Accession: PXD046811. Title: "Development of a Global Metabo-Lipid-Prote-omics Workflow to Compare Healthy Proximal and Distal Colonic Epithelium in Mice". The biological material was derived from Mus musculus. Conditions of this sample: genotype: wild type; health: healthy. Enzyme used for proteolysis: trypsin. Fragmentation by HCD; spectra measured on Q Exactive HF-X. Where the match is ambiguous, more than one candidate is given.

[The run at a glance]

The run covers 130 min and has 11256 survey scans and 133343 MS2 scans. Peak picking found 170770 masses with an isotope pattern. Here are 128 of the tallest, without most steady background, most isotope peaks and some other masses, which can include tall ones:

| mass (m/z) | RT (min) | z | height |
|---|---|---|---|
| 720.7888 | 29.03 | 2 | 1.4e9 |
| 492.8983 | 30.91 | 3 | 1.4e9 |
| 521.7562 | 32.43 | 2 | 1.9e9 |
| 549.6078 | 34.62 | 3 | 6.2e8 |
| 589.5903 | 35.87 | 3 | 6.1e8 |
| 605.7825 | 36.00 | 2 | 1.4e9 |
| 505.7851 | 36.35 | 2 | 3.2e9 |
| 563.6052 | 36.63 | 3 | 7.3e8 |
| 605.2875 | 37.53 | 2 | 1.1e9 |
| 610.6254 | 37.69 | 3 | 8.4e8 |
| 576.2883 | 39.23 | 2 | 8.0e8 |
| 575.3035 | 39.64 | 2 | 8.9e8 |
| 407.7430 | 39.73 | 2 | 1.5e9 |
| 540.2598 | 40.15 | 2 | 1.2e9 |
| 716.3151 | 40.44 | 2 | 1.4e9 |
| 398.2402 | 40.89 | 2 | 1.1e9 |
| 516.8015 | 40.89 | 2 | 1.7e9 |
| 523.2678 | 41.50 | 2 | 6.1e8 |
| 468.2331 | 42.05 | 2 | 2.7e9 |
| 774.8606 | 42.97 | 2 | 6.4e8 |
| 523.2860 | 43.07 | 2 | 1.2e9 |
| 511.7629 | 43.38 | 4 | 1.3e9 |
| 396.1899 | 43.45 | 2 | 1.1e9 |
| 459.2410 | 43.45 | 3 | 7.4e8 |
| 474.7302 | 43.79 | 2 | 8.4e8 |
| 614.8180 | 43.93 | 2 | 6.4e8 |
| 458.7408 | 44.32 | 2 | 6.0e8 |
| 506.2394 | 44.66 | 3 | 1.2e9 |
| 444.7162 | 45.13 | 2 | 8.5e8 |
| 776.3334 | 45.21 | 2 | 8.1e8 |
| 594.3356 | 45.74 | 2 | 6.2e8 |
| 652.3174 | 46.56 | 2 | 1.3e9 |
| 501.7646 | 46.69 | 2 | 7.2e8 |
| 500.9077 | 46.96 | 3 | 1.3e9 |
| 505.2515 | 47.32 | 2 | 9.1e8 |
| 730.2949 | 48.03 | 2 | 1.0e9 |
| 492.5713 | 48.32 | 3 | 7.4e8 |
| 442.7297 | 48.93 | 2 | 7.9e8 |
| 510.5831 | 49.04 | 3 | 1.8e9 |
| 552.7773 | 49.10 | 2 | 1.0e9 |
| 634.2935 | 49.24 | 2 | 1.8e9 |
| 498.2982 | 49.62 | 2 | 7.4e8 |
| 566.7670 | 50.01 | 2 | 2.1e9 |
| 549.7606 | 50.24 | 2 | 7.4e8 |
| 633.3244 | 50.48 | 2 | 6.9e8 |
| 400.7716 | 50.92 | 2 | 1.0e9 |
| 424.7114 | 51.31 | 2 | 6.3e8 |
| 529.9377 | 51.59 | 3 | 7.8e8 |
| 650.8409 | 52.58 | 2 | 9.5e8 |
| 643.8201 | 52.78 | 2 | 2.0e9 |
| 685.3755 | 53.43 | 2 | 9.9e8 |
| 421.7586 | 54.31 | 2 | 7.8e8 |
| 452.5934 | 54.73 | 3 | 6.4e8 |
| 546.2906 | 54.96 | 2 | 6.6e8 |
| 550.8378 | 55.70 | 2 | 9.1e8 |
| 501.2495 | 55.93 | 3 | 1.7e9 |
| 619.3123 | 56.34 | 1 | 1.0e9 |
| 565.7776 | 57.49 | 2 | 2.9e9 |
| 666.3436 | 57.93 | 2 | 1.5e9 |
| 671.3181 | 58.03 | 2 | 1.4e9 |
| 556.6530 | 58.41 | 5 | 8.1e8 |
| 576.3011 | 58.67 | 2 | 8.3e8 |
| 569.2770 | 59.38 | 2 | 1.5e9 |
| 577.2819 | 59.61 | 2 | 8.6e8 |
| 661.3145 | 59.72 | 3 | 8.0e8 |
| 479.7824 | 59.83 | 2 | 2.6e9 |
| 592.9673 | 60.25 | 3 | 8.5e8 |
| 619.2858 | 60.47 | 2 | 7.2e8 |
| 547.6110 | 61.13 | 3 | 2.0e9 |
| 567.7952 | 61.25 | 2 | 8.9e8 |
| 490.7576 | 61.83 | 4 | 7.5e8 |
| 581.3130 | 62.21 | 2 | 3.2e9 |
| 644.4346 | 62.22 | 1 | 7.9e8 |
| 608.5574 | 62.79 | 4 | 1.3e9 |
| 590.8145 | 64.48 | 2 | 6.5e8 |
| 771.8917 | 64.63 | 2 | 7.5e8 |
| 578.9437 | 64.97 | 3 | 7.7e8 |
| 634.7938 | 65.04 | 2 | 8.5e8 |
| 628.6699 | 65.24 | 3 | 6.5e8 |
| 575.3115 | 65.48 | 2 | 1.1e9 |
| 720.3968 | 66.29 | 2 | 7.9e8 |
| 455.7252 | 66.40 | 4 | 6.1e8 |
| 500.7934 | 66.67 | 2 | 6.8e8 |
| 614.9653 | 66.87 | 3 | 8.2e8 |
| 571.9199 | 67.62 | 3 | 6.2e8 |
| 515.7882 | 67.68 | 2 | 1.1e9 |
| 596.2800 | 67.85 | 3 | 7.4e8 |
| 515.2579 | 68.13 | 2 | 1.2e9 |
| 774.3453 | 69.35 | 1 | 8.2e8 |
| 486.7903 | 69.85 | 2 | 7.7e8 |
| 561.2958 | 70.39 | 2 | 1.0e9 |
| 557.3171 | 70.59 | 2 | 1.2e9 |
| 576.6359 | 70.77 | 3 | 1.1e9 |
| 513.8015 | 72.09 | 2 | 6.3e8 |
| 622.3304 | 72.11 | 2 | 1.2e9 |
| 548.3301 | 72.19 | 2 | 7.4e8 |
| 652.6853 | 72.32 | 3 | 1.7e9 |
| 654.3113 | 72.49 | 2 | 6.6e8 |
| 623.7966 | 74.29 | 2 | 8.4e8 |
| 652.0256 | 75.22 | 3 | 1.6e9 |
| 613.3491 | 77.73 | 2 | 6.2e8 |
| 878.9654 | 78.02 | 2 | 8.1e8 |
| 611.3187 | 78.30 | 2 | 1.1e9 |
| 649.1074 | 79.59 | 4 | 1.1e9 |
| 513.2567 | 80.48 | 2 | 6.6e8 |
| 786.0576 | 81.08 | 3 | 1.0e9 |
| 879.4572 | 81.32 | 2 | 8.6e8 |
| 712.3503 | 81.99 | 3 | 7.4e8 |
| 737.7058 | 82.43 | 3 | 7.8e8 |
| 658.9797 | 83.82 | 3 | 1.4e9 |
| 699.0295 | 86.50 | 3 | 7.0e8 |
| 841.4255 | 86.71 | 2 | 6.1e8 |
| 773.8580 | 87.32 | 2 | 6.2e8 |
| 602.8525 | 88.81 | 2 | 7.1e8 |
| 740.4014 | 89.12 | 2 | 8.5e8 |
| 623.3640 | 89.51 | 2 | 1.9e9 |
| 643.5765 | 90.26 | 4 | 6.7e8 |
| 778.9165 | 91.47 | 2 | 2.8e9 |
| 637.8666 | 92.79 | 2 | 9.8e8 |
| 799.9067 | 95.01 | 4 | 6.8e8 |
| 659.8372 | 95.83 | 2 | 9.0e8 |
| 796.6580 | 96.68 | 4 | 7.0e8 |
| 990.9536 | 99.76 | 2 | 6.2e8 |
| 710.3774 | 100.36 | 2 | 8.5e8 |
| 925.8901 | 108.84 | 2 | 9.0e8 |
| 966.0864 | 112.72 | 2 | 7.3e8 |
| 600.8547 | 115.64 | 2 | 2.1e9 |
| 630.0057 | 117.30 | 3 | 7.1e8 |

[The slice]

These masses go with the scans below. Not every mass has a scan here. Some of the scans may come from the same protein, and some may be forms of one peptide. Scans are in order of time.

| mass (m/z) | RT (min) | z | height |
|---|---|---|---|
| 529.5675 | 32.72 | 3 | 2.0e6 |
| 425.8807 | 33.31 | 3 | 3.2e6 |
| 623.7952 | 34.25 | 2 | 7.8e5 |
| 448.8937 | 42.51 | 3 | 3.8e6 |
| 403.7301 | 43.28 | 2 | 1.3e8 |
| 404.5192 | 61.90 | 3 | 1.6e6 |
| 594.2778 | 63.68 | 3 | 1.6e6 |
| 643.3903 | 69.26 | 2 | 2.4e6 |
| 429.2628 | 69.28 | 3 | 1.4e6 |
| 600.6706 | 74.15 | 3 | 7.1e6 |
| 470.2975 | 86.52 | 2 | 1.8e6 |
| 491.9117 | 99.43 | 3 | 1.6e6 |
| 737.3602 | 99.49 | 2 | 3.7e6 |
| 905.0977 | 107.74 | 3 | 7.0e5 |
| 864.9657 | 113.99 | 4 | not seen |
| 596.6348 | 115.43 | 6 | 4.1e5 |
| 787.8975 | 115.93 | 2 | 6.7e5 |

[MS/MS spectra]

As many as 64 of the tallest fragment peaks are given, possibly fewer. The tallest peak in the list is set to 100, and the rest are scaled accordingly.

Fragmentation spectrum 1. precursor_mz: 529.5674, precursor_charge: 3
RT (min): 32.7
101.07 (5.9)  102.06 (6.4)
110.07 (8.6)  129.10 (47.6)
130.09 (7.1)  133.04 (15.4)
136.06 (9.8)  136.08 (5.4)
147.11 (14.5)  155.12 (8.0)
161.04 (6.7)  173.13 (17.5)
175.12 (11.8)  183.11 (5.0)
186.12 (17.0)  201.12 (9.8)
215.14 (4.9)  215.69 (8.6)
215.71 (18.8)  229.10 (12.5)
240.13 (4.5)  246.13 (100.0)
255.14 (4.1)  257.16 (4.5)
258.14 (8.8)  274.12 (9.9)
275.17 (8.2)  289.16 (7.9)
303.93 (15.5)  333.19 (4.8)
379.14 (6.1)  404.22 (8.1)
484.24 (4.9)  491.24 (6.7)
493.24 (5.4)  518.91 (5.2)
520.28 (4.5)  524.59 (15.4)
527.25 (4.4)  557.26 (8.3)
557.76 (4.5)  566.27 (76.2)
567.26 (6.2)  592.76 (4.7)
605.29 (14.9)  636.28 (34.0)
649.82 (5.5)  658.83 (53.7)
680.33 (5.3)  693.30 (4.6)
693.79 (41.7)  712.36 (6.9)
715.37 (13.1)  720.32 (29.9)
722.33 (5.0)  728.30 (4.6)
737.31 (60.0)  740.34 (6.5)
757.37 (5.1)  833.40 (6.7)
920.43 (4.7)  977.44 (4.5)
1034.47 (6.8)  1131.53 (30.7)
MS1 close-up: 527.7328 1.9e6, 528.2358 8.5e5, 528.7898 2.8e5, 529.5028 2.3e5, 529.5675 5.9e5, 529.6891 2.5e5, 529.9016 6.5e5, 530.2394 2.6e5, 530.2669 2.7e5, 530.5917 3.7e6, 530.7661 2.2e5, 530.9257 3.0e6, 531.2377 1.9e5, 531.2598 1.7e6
Peptide: LSDSGRYDC(+57.02)EAASR, 0.99
Annotated peaks:
102.06	imm(E)
133.04	imm(C(cam))
136.08	imm(Y)
173.13	a2
175.12	y1
183.11	b2-H2O
201.12	b2
333.19	y3
404.22	y4
592.76	y10++
636.28	y11++
693.30	y6
693.79	y12++
728.30	y13-H2O++
737.31	y13++

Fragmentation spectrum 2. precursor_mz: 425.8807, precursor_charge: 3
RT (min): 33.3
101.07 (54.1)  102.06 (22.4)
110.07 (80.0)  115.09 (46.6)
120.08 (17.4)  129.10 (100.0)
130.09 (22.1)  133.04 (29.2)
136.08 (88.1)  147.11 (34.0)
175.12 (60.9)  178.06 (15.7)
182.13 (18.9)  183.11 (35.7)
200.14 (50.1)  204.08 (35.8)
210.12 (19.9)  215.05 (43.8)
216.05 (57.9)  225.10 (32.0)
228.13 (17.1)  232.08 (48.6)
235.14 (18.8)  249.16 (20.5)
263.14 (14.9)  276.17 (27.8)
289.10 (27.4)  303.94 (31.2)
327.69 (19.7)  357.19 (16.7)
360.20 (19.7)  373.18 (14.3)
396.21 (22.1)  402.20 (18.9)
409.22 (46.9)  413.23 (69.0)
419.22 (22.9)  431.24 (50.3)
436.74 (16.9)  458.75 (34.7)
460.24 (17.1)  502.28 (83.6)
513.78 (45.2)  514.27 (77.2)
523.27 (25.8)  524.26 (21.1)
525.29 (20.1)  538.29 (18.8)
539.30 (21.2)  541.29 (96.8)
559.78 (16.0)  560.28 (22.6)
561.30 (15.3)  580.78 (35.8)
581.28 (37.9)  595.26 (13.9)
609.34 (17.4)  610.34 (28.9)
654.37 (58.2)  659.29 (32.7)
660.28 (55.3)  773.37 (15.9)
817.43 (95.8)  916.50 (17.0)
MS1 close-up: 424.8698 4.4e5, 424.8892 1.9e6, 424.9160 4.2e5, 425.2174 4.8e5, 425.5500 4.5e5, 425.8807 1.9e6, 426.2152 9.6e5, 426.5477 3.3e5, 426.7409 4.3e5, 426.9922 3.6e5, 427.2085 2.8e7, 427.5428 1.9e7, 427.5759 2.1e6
Peptide: AC(+57.02)QVYIQHTR, 0.99
Annotated peaks:
101.07	imm(Q)
110.07	imm(H)
133.04	imm(C(cam))
136.08	imm(Y)
175.12	y1
200.14	int. QV-CO
204.08	a2
228.13	int. QV
232.08	b2
235.14	int. VY-CO
263.14	int. VY
276.17	y2
289.10	int. C(+57.02)Q
327.69	y5++
402.20	y9+++
409.22	y6++
413.23	y3
458.75	y7++
513.78	y8-H2O++
514.27	y8-NH3++
523.27	y4-H2O
524.26	y4-NH3
541.29	y4
654.37	y5
817.43	y6
916.50	y7

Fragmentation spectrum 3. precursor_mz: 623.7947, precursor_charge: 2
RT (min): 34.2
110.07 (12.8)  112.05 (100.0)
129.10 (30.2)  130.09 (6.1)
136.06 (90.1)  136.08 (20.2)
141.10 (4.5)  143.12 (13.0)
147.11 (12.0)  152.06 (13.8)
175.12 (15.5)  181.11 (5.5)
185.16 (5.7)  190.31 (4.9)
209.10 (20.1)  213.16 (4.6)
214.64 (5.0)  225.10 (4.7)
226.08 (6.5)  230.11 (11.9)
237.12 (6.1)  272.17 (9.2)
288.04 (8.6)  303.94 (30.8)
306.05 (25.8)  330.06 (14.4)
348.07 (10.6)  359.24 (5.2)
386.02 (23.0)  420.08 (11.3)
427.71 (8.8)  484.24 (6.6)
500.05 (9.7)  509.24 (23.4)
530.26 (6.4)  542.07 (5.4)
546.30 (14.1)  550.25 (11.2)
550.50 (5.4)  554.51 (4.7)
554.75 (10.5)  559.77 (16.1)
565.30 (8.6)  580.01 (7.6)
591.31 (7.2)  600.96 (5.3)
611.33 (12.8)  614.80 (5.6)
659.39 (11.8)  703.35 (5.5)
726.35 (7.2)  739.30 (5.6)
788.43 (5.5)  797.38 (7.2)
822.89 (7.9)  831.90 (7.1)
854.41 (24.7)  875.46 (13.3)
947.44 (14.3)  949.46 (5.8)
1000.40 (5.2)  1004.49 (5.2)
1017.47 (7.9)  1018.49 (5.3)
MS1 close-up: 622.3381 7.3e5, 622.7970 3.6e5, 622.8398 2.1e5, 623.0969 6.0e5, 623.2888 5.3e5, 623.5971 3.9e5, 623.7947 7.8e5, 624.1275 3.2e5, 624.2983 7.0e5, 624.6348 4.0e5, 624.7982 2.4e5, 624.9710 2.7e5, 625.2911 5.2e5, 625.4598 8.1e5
Peptide: GATYGADHDLAR, 0.99
Annotated peaks:
110.07	imm(H)
136.08	imm(Y)
175.12	y1
230.11	b3
359.24	y3
427.71	y8++
509.24	y9++
559.77	y10++
611.33	y5
726.35	y6
854.41	y8
1017.47	y9

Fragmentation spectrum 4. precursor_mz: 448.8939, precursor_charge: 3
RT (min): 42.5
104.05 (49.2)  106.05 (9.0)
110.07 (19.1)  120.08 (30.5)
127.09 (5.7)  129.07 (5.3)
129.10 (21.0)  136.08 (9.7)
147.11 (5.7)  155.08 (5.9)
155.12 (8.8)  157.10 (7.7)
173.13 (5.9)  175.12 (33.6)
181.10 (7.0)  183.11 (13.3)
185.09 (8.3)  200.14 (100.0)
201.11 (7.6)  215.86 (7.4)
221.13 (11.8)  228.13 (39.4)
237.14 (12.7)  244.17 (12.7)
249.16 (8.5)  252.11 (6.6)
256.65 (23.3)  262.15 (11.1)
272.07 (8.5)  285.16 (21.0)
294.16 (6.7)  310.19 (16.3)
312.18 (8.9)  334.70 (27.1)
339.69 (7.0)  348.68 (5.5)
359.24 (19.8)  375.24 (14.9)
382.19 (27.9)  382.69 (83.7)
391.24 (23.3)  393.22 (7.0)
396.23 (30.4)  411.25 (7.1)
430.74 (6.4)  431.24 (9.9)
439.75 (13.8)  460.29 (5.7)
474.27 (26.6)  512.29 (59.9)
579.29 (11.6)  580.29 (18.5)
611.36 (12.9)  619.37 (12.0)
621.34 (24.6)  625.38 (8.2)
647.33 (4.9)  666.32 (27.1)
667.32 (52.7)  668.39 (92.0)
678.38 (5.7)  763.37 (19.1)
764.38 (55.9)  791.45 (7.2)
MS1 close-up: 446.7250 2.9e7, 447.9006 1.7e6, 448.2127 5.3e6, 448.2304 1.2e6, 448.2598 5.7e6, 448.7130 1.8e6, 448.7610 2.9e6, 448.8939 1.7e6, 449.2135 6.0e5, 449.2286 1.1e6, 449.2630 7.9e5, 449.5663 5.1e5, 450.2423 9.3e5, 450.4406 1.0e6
Peptide: NHKGDTAFDLAR, 0.90
Annotated peaks:
110.07	imm(H)
120.08	imm(F)
175.12	y1
252.11	b2
359.24	y3
474.27	y4
621.34	y5
Probably mixed in: NLGVHISR (2+, m/z 448.26): b2 228.13, y2 262.15, b3 285.16, y3 375.24, y4 512.29, y5 611.36

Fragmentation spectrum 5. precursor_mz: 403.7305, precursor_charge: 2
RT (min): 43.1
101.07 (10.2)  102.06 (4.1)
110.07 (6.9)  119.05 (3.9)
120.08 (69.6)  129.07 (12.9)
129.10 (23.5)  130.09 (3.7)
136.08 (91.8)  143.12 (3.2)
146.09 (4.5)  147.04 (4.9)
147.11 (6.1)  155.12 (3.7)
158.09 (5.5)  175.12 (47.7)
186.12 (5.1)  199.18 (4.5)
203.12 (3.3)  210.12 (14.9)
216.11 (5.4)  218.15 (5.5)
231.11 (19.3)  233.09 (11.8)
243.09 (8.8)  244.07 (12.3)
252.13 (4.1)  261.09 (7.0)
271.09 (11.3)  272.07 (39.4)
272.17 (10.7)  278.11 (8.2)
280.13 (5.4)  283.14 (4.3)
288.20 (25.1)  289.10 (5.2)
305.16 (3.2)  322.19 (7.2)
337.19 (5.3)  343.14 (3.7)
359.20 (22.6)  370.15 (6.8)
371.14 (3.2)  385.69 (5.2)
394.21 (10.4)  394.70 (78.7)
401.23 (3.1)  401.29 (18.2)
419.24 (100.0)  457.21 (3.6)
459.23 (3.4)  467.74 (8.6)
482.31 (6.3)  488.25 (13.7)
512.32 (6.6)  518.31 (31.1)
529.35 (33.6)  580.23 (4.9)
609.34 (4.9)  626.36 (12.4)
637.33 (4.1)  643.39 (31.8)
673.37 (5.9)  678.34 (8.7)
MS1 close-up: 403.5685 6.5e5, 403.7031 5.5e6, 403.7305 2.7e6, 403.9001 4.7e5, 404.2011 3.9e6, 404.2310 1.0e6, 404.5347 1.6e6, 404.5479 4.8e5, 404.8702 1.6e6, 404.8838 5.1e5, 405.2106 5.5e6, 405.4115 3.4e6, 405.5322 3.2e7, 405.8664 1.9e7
Peptide: no confident match

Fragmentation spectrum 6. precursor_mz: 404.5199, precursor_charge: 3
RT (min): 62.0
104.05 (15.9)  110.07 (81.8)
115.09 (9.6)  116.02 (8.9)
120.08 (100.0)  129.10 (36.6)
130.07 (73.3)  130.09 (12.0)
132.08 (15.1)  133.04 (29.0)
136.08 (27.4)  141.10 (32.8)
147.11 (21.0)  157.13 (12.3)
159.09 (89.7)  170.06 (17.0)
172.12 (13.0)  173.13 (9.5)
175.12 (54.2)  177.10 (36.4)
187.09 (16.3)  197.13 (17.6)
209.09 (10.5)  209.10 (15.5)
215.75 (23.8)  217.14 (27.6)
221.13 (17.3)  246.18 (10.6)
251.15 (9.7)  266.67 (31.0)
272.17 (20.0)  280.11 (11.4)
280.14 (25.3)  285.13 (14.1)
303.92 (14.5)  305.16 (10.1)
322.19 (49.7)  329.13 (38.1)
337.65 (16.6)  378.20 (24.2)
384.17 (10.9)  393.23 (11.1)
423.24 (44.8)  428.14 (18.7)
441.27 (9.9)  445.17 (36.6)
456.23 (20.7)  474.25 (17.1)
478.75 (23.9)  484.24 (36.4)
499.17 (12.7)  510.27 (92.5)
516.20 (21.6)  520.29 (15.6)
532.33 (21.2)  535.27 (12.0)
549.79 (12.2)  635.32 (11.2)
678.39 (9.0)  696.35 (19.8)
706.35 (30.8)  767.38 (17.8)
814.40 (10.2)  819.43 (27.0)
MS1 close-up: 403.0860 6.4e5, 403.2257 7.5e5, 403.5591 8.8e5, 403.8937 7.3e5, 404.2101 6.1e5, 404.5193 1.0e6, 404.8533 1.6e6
Peptide: C(+57.02)FHAWSTFR, 0.99
Annotated peaks:
110.07	imm(H)
120.08	imm(F)
133.04	a1
159.09	imm(W)
175.12	y1
209.10	int. HA
280.11	a2
285.13	int. FH
305.16	y2-NH3
322.19	y2
423.24	y3
445.17	b3
510.27	y4
516.20	b4
696.35	y5
767.38	y6

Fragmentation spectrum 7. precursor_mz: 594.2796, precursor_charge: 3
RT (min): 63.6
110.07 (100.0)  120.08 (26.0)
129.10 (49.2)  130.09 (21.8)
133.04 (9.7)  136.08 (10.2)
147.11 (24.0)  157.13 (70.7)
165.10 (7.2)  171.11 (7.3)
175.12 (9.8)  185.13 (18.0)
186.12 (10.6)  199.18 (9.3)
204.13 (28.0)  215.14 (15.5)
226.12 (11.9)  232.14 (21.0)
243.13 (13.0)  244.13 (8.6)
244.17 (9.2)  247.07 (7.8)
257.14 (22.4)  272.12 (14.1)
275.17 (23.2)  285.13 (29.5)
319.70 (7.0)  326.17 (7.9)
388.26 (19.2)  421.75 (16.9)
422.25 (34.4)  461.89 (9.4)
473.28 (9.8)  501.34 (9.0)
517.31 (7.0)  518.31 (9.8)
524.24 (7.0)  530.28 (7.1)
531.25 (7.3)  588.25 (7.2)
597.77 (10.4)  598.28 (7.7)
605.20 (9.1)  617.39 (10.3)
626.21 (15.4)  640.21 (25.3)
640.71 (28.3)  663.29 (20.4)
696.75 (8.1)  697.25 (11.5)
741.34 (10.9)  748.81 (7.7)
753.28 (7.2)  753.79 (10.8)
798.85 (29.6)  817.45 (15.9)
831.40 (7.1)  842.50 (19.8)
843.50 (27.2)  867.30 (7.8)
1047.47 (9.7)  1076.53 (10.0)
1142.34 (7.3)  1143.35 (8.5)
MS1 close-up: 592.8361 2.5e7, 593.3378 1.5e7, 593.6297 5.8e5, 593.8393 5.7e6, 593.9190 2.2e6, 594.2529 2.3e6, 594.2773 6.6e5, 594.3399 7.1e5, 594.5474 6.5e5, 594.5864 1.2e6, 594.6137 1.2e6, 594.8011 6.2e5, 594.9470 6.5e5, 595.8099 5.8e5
Peptide: AIDGVMFSEGDKSPDGR, 0.99
Annotated peaks:
120.08	imm(F)
157.13	a2
175.12	y1
185.13	b2
232.14	y2
272.12	int. DGV
524.24	y10++
531.25	y5
597.77	y11++
663.29	y12++
741.34	y14++
798.85	y15++
831.40	y8
1047.47	y10
Probably mixed in: HFC(+57.02)C(+57.02)FDC(+57.02)DHILAGK (3+, m/z 593.92): y1 147.11, y2 204.13, y3 275.17, b2 285.13, y4 388.26, y5 501.34, b4 605.20, b6 867.30

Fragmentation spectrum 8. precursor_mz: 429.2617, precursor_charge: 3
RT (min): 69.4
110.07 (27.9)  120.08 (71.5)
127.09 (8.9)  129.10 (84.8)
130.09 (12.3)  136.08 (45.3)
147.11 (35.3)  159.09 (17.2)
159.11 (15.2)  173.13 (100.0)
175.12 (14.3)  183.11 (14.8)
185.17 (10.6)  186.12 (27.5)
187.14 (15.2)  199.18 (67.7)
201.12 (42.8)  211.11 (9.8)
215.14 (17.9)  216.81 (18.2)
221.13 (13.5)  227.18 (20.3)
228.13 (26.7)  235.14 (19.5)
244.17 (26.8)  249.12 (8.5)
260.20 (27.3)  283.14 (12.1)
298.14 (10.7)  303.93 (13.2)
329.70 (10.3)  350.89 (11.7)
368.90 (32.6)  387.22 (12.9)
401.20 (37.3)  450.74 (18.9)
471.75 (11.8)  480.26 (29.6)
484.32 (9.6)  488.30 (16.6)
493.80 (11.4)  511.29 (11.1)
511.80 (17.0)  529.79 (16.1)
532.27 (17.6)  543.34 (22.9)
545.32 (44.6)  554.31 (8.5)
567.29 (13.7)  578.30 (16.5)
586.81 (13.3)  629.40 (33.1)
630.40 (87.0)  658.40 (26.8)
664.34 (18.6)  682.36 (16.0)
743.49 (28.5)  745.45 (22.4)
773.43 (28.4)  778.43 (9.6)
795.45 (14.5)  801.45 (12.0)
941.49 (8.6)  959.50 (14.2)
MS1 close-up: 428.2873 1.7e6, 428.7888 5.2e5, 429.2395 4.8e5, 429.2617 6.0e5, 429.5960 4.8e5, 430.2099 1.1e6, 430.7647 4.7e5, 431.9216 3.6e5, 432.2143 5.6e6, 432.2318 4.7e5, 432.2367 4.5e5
Peptide: SLVGKDVVVELK, 0.90
Annotated peaks:
129.10	y1-H2O
130.09	y1-NH3
147.11	y1
173.13	a2
183.11	b2-H2O
201.12	b2
260.20	y2
493.80	y9++
543.34	y10++

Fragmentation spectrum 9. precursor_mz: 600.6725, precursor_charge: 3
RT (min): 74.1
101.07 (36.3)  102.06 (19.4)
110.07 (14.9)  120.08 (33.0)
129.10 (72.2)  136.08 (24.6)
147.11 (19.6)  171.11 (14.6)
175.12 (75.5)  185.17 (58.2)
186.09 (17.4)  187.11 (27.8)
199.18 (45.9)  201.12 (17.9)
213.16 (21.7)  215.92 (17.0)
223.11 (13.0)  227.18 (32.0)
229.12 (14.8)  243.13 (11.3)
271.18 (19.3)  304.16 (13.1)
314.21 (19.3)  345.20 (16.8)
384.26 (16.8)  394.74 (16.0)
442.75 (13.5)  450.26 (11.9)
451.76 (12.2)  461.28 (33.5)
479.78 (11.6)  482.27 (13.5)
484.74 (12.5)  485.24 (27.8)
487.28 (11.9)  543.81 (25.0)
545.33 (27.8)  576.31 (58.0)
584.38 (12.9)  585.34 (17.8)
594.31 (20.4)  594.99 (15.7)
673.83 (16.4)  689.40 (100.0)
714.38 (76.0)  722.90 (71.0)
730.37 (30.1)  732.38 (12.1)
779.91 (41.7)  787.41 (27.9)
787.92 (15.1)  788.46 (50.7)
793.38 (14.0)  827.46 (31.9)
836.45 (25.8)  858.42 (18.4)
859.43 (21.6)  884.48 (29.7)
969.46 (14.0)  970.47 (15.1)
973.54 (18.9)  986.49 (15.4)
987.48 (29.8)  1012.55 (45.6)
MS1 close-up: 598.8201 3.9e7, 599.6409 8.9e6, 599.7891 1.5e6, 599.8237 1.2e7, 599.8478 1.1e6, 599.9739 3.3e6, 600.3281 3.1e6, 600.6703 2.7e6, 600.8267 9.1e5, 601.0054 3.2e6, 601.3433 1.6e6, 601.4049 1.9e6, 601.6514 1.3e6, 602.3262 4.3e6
Peptide: SREVLELGQVLDTGKR, 0.99
Annotated peaks:
101.07	imm(Q)
102.06	imm(E)
175.12	y1
345.20	y6++
394.74	y7++
442.75	b8++
461.28	y4
487.28	y9++
576.31	y5
585.34	b5
594.99	precursor-NH3+++
689.40	y6
714.38	b6
788.46	y7
827.46	b7
884.48	b8
973.54	y9
1012.55	b9

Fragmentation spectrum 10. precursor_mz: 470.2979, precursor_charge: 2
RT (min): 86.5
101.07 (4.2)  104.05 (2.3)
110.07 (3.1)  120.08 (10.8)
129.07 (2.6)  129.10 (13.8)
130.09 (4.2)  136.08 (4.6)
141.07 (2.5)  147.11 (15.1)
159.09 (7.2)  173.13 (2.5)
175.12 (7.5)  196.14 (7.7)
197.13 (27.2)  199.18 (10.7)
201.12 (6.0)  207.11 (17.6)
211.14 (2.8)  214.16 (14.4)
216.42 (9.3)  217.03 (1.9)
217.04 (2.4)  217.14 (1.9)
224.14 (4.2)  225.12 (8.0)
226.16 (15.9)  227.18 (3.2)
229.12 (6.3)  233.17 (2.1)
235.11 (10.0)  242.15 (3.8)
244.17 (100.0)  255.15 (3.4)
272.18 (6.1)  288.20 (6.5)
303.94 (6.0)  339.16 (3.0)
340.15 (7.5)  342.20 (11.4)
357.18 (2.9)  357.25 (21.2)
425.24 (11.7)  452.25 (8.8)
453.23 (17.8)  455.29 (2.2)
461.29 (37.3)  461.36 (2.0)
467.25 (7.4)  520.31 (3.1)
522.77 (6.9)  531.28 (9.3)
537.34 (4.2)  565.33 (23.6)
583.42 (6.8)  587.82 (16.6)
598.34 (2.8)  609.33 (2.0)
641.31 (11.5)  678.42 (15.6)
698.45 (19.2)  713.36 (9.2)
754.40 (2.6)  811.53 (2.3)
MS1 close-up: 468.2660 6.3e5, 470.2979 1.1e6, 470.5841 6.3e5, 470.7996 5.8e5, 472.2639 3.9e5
Peptide: QLDLLLPK, 0.99
Annotated peaks:
101.07	a1
129.10	y1-H2O
130.09	y1-NH3
147.11	y1
199.18	int. LL-CO
201.12	int. LD-CO
211.14	int. LP
214.16	a2
224.14	b2-H2O
225.12	b2-NH3
226.16	y2-H2O
227.18	int. LL
229.12	int. LD
242.15	b2
244.17	y2
339.16	b3-H2O
340.15	b3-NH3
342.20	int. LDL
357.18	b3
357.25	y3
452.25	b4-H2O
453.23	b4-NH3
455.29	int. LDLL
461.29	precursor-H2O++
565.33	b5-H2O
583.42	y5
678.42	b6-H2O
698.45	y6
811.53	y7

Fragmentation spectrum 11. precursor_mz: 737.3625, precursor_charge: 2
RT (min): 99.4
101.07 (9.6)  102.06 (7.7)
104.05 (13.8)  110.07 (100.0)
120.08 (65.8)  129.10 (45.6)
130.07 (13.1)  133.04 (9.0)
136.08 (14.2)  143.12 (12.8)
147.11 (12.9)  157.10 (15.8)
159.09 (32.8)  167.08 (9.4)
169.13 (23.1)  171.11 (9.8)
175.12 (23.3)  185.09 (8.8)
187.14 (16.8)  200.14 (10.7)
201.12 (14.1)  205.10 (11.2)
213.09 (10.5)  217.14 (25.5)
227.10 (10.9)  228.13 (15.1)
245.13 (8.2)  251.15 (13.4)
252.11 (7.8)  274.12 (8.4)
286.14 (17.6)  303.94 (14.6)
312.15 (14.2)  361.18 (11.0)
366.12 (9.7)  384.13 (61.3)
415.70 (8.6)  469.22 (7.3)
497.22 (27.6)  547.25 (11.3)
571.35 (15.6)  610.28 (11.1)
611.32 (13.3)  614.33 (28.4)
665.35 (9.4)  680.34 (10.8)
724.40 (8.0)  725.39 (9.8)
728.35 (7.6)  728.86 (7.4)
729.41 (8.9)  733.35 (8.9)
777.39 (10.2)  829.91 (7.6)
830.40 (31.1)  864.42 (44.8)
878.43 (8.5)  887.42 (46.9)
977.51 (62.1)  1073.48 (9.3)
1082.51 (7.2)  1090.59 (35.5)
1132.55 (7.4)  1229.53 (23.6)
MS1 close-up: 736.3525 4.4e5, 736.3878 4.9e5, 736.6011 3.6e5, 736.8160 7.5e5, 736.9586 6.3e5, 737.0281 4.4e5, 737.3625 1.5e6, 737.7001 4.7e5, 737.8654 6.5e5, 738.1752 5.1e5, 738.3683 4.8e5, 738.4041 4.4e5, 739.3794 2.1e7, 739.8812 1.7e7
Peptide: DMHLLSC(+57.02)LESLR, 0.99
Annotated peaks:
102.06	imm(E)
104.05	imm(M)
110.07	imm(H)
133.04	imm(C(cam))
175.12	y1
366.12	b3-H2O
384.13	b3
469.22	a4
497.22	b4
614.33	y10++
777.39	y6
864.42	y7
977.51	y8
1090.59	y9

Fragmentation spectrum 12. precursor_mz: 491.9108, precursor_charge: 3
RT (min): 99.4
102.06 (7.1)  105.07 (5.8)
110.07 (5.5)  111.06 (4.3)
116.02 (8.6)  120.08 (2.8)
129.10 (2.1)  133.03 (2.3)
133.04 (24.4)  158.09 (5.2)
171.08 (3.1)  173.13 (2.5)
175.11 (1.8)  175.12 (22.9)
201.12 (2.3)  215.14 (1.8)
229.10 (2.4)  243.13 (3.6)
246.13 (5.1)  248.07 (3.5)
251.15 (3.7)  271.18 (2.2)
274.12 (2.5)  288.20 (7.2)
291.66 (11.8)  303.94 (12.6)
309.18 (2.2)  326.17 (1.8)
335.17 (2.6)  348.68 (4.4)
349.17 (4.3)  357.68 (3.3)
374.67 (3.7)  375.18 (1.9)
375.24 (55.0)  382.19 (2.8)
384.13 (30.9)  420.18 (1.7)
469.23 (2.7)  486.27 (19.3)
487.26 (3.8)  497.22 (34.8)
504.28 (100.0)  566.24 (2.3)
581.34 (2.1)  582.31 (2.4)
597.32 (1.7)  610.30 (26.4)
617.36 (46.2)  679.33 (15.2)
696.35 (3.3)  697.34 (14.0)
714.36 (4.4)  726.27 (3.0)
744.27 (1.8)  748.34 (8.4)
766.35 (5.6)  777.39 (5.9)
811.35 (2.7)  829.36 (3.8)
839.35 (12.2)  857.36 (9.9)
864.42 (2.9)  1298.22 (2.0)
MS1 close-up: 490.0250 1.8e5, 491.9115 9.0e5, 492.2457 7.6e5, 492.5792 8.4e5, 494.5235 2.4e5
Same neutral mass as scan 11, in a different charge state and at about the same time. Recurring here: that scan's b3, b4, y1, y6 and y7.
Peptide: DMHLLSC(+57.02)LESLR, 0.99
Annotated peaks:
102.06	imm(E)
110.07	imm(H)
133.04	imm(C(cam))
158.09	y1-NH3
173.13	int. LS-CO
175.12	y1
201.12	int. LS
215.14	int. LE-CO
243.13	int. LE
246.13	int. C(+57.02)L-CO
248.07	int. SC(+57.02)
251.15	int. HL
271.18	y2-NH3
274.12	int. C(+57.02)L
288.20	y2
309.18	y5++
375.24	y3
382.19	int. MHL
384.13	b3
420.18	b7-H2O++
486.27	y4-H2O
497.22	b4
504.28	y4
582.31	a5
610.30	b5
617.36	y5
679.33	b6-H2O
697.34	b6
777.39	y6
839.35	b7-H2O
857.36	b7
864.42	y7

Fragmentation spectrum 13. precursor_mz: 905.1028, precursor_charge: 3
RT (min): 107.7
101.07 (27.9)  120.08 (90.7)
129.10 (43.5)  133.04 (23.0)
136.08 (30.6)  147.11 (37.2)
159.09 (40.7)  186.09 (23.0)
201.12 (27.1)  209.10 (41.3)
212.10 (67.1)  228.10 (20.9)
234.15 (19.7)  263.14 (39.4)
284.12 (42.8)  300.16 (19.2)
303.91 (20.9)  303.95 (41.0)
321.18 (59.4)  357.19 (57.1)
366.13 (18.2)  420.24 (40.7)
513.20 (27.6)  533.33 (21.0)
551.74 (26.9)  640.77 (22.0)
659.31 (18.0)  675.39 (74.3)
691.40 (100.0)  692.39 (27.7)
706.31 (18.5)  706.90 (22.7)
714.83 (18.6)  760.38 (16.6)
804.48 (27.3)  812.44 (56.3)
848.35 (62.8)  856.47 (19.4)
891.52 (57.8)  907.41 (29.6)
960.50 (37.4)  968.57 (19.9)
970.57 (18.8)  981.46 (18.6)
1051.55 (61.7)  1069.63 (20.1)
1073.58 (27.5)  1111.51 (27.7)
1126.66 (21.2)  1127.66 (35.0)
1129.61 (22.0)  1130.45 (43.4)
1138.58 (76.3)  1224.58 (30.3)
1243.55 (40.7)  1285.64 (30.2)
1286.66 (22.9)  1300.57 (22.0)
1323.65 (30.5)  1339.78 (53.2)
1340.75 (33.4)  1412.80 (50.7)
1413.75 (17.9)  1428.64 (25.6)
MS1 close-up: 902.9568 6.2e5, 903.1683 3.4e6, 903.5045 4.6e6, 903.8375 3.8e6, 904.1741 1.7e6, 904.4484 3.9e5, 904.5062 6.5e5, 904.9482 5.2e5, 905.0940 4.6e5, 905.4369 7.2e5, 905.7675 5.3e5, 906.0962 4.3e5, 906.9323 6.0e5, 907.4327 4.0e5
Peptide: SSAQLDEHDFLGQFSC(+57.02)SLGTIVSSK, 0.99
Annotated peaks:
101.07	imm(Q)
120.08	imm(F)
129.10	y1-H2O
133.04	imm(C(cam))
147.11	y1
228.10	b3-H2O
234.15	y2
321.18	y3
420.24	y4
533.33	y5
691.40	y7
706.31	b13-NH3++
714.83	b13++
804.48	y8
891.52	y9
1051.55	y10
1130.45	b10
1138.58	y11
1243.55	b11
1285.64	y12
1300.57	b12
1428.64	b13

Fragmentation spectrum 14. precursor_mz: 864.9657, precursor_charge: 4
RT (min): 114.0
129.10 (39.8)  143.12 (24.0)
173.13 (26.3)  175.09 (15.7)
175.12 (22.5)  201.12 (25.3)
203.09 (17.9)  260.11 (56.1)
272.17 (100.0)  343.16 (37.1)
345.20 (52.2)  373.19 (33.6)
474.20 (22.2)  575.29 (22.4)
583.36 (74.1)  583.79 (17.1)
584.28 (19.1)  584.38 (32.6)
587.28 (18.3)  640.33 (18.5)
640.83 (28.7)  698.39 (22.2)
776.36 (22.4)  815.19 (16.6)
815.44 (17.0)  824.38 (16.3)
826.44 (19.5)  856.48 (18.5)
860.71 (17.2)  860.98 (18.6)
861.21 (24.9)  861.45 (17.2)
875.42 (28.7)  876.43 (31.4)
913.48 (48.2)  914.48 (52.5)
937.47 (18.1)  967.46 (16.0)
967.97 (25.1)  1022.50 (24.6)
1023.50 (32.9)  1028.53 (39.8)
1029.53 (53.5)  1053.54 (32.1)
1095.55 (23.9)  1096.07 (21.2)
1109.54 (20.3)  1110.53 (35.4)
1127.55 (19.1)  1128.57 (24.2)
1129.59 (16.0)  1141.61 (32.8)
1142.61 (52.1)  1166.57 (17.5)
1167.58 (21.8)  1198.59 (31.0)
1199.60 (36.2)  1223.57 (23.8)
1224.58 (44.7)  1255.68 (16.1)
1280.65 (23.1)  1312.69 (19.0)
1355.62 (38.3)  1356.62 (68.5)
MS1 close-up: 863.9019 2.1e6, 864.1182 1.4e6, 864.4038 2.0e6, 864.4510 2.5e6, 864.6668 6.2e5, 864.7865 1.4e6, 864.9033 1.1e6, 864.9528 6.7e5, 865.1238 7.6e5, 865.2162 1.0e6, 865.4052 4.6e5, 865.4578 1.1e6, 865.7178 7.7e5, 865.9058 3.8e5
Peptide: SLVGKDVVVELKNDLSIC(+57.02)GTLHSVDQYLNIK, 0.60
Annotated peaks:
129.10	y1-H2O
173.13	a2
201.12	b2
860.71	precursor-NH3++++
1028.53	b28+++
1029.53	y18-H2O++
1095.55	y19++
1199.60	y10-NH3
1280.65	y22++
1312.69	y11-NH3
Probably mixed in: ITHEVDELTQIIADVSQDPTLPR (3+, m/z 864.12): y1 175.12, y2 272.17, y5 583.36, y6 698.39, b7 824.38, y7 826.44, y8 913.48, b8 937.47, b10 1166.57

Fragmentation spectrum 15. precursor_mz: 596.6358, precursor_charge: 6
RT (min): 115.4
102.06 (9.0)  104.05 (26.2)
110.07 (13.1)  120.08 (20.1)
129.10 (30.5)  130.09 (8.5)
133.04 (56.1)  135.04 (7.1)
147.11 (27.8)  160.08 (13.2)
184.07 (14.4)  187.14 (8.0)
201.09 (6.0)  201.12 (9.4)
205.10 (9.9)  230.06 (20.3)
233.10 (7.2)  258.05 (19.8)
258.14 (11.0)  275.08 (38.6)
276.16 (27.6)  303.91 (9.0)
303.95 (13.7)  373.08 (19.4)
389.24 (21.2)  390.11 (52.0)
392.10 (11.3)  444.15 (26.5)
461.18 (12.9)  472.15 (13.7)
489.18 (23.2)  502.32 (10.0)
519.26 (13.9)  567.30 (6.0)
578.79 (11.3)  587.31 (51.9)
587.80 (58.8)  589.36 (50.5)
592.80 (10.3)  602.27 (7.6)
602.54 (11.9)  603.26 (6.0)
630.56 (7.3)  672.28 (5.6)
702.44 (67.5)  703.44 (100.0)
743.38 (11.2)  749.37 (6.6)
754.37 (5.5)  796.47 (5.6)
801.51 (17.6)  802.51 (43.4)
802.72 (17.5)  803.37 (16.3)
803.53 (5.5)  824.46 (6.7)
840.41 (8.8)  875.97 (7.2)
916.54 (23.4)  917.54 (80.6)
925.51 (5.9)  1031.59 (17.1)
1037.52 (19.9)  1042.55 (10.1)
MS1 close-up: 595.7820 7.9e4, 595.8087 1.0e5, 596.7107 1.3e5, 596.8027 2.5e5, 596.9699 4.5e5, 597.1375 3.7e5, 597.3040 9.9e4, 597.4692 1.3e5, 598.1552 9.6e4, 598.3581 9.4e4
Peptide: MTLLHFLAELC(+57.02)ENDHPEVLKFPDELAHVEK, 0.90
Annotated peaks:
102.06	imm(E)
104.05	imm(M)
110.07	imm(H)
120.08	imm(F)
129.10	y1-H2O
130.09	y1-NH3
133.04	imm(C(cam))
147.11	y1
205.10	a2
233.10	b2
258.14	y2-H2O
276.16	y2
519.26	y9++
592.80	y10++
749.37	y19+++
802.72	y20+++
840.41	y21+++
875.97	y15++
1037.52	y9

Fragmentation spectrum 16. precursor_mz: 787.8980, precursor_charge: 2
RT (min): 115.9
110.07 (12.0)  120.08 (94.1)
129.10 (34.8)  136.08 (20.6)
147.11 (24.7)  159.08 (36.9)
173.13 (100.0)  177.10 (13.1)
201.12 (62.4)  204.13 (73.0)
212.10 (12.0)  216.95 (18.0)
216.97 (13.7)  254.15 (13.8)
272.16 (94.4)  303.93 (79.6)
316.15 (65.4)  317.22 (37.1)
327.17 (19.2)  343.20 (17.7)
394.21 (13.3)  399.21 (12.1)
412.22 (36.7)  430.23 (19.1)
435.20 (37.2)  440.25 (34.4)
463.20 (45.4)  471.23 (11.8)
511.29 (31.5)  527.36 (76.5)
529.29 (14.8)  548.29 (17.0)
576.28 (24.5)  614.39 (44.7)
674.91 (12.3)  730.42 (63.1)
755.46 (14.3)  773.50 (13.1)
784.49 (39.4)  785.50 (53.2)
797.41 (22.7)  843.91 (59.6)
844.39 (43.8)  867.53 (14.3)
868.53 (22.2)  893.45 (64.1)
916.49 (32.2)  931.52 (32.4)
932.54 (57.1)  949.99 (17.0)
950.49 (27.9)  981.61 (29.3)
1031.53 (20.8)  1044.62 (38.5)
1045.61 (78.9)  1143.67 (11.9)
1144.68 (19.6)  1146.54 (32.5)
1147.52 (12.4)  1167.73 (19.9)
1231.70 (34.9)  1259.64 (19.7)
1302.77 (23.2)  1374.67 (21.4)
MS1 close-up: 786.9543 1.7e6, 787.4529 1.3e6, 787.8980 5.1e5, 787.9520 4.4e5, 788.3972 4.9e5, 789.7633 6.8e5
Peptide: SLDLDDWPMELIK, 0.90
Annotated peaks:
129.10	y1-H2O
147.11	y1
173.13	a2
201.12	b2
316.15	b3
730.42	y6
916.49	y7
1031.53	y8
1146.54	y9
1259.64	y10
1374.67	y11
Probably mixed in: SALASVIM(+15.99)GLSPILGK (2+, m/z 786.95): b2 159.08, y2 204.13, b3 272.16, y3 317.22, b4 343.20, b5 430.23, y5 527.36, y6 614.39, y8 784.49, y9 931.52, y10 1044.62

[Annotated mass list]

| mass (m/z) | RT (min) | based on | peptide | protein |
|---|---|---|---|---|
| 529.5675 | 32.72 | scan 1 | LSDSGRYDC(+57.02)EAASR | Ncam2 |
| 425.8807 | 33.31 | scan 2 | AC(+57.02)QVYIQHTR | Flii |
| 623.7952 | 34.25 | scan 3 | GATYGADHDLAR | Retsat |
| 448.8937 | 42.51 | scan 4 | NHKGDTAFDLAR | Cdkn2c |
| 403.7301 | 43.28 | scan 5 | unassigned | - |
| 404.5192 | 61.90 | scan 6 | C(+57.02)FHAWSTFR | Flii |
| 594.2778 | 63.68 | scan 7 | AIDGVMFSEGDKSPDGR | Ncam2 |
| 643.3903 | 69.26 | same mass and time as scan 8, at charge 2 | SLVGKDVVVELK | Lsm2 |
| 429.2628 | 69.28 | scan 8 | SLVGKDVVVELK | Lsm2 |
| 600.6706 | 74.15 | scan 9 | SREVLELGQVLDTGKR | Cnpy4 |
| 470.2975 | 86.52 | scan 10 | QLDLLLPK | Ptgis |
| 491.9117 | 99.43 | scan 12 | DMHLLSC(+57.02)LESLR | Diaph1 |
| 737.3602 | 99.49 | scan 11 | DMHLLSC(+57.02)LESLR | Diaph1 |
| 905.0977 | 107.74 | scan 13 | SSAQLDEHDFLGQFSC(+57.02)SLGTIVSSK | Cpne2 |
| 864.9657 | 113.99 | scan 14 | SLVGKDVVVELKNDLSIC(+57.02)GTLHSVDQYLNIK (uncertain) | Lsm2, if the peptide is right |
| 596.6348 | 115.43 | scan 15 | MTLLHFLAELC(+57.02)ENDHPEVLKFPDELAHVEK | Diaph1 |
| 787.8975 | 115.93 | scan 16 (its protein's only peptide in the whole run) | SLDLDDWPMELIK | Agap1 (rests on one peptide) |

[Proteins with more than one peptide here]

- Scans 1 and 7: 2 peptides of Neural cell adhesion molecule 2 (Ncam2, O35136). These scans cover residues 337-353 and 372-385 of its 837 residues.
- Scans 2 and 6: 2 peptides of Protein flightless-1 homolog (Flii, Q9JJ28). These scans cover residues 1225-1234 and 1259-1267 of its 1271 residues.
- Scans 11, 12 and 15: 2 peptides of Protein diaphanous homolog 1 (Diaph1, O08808). These scans cover residues 149-160 and 1000-1029 of its 1255 residues.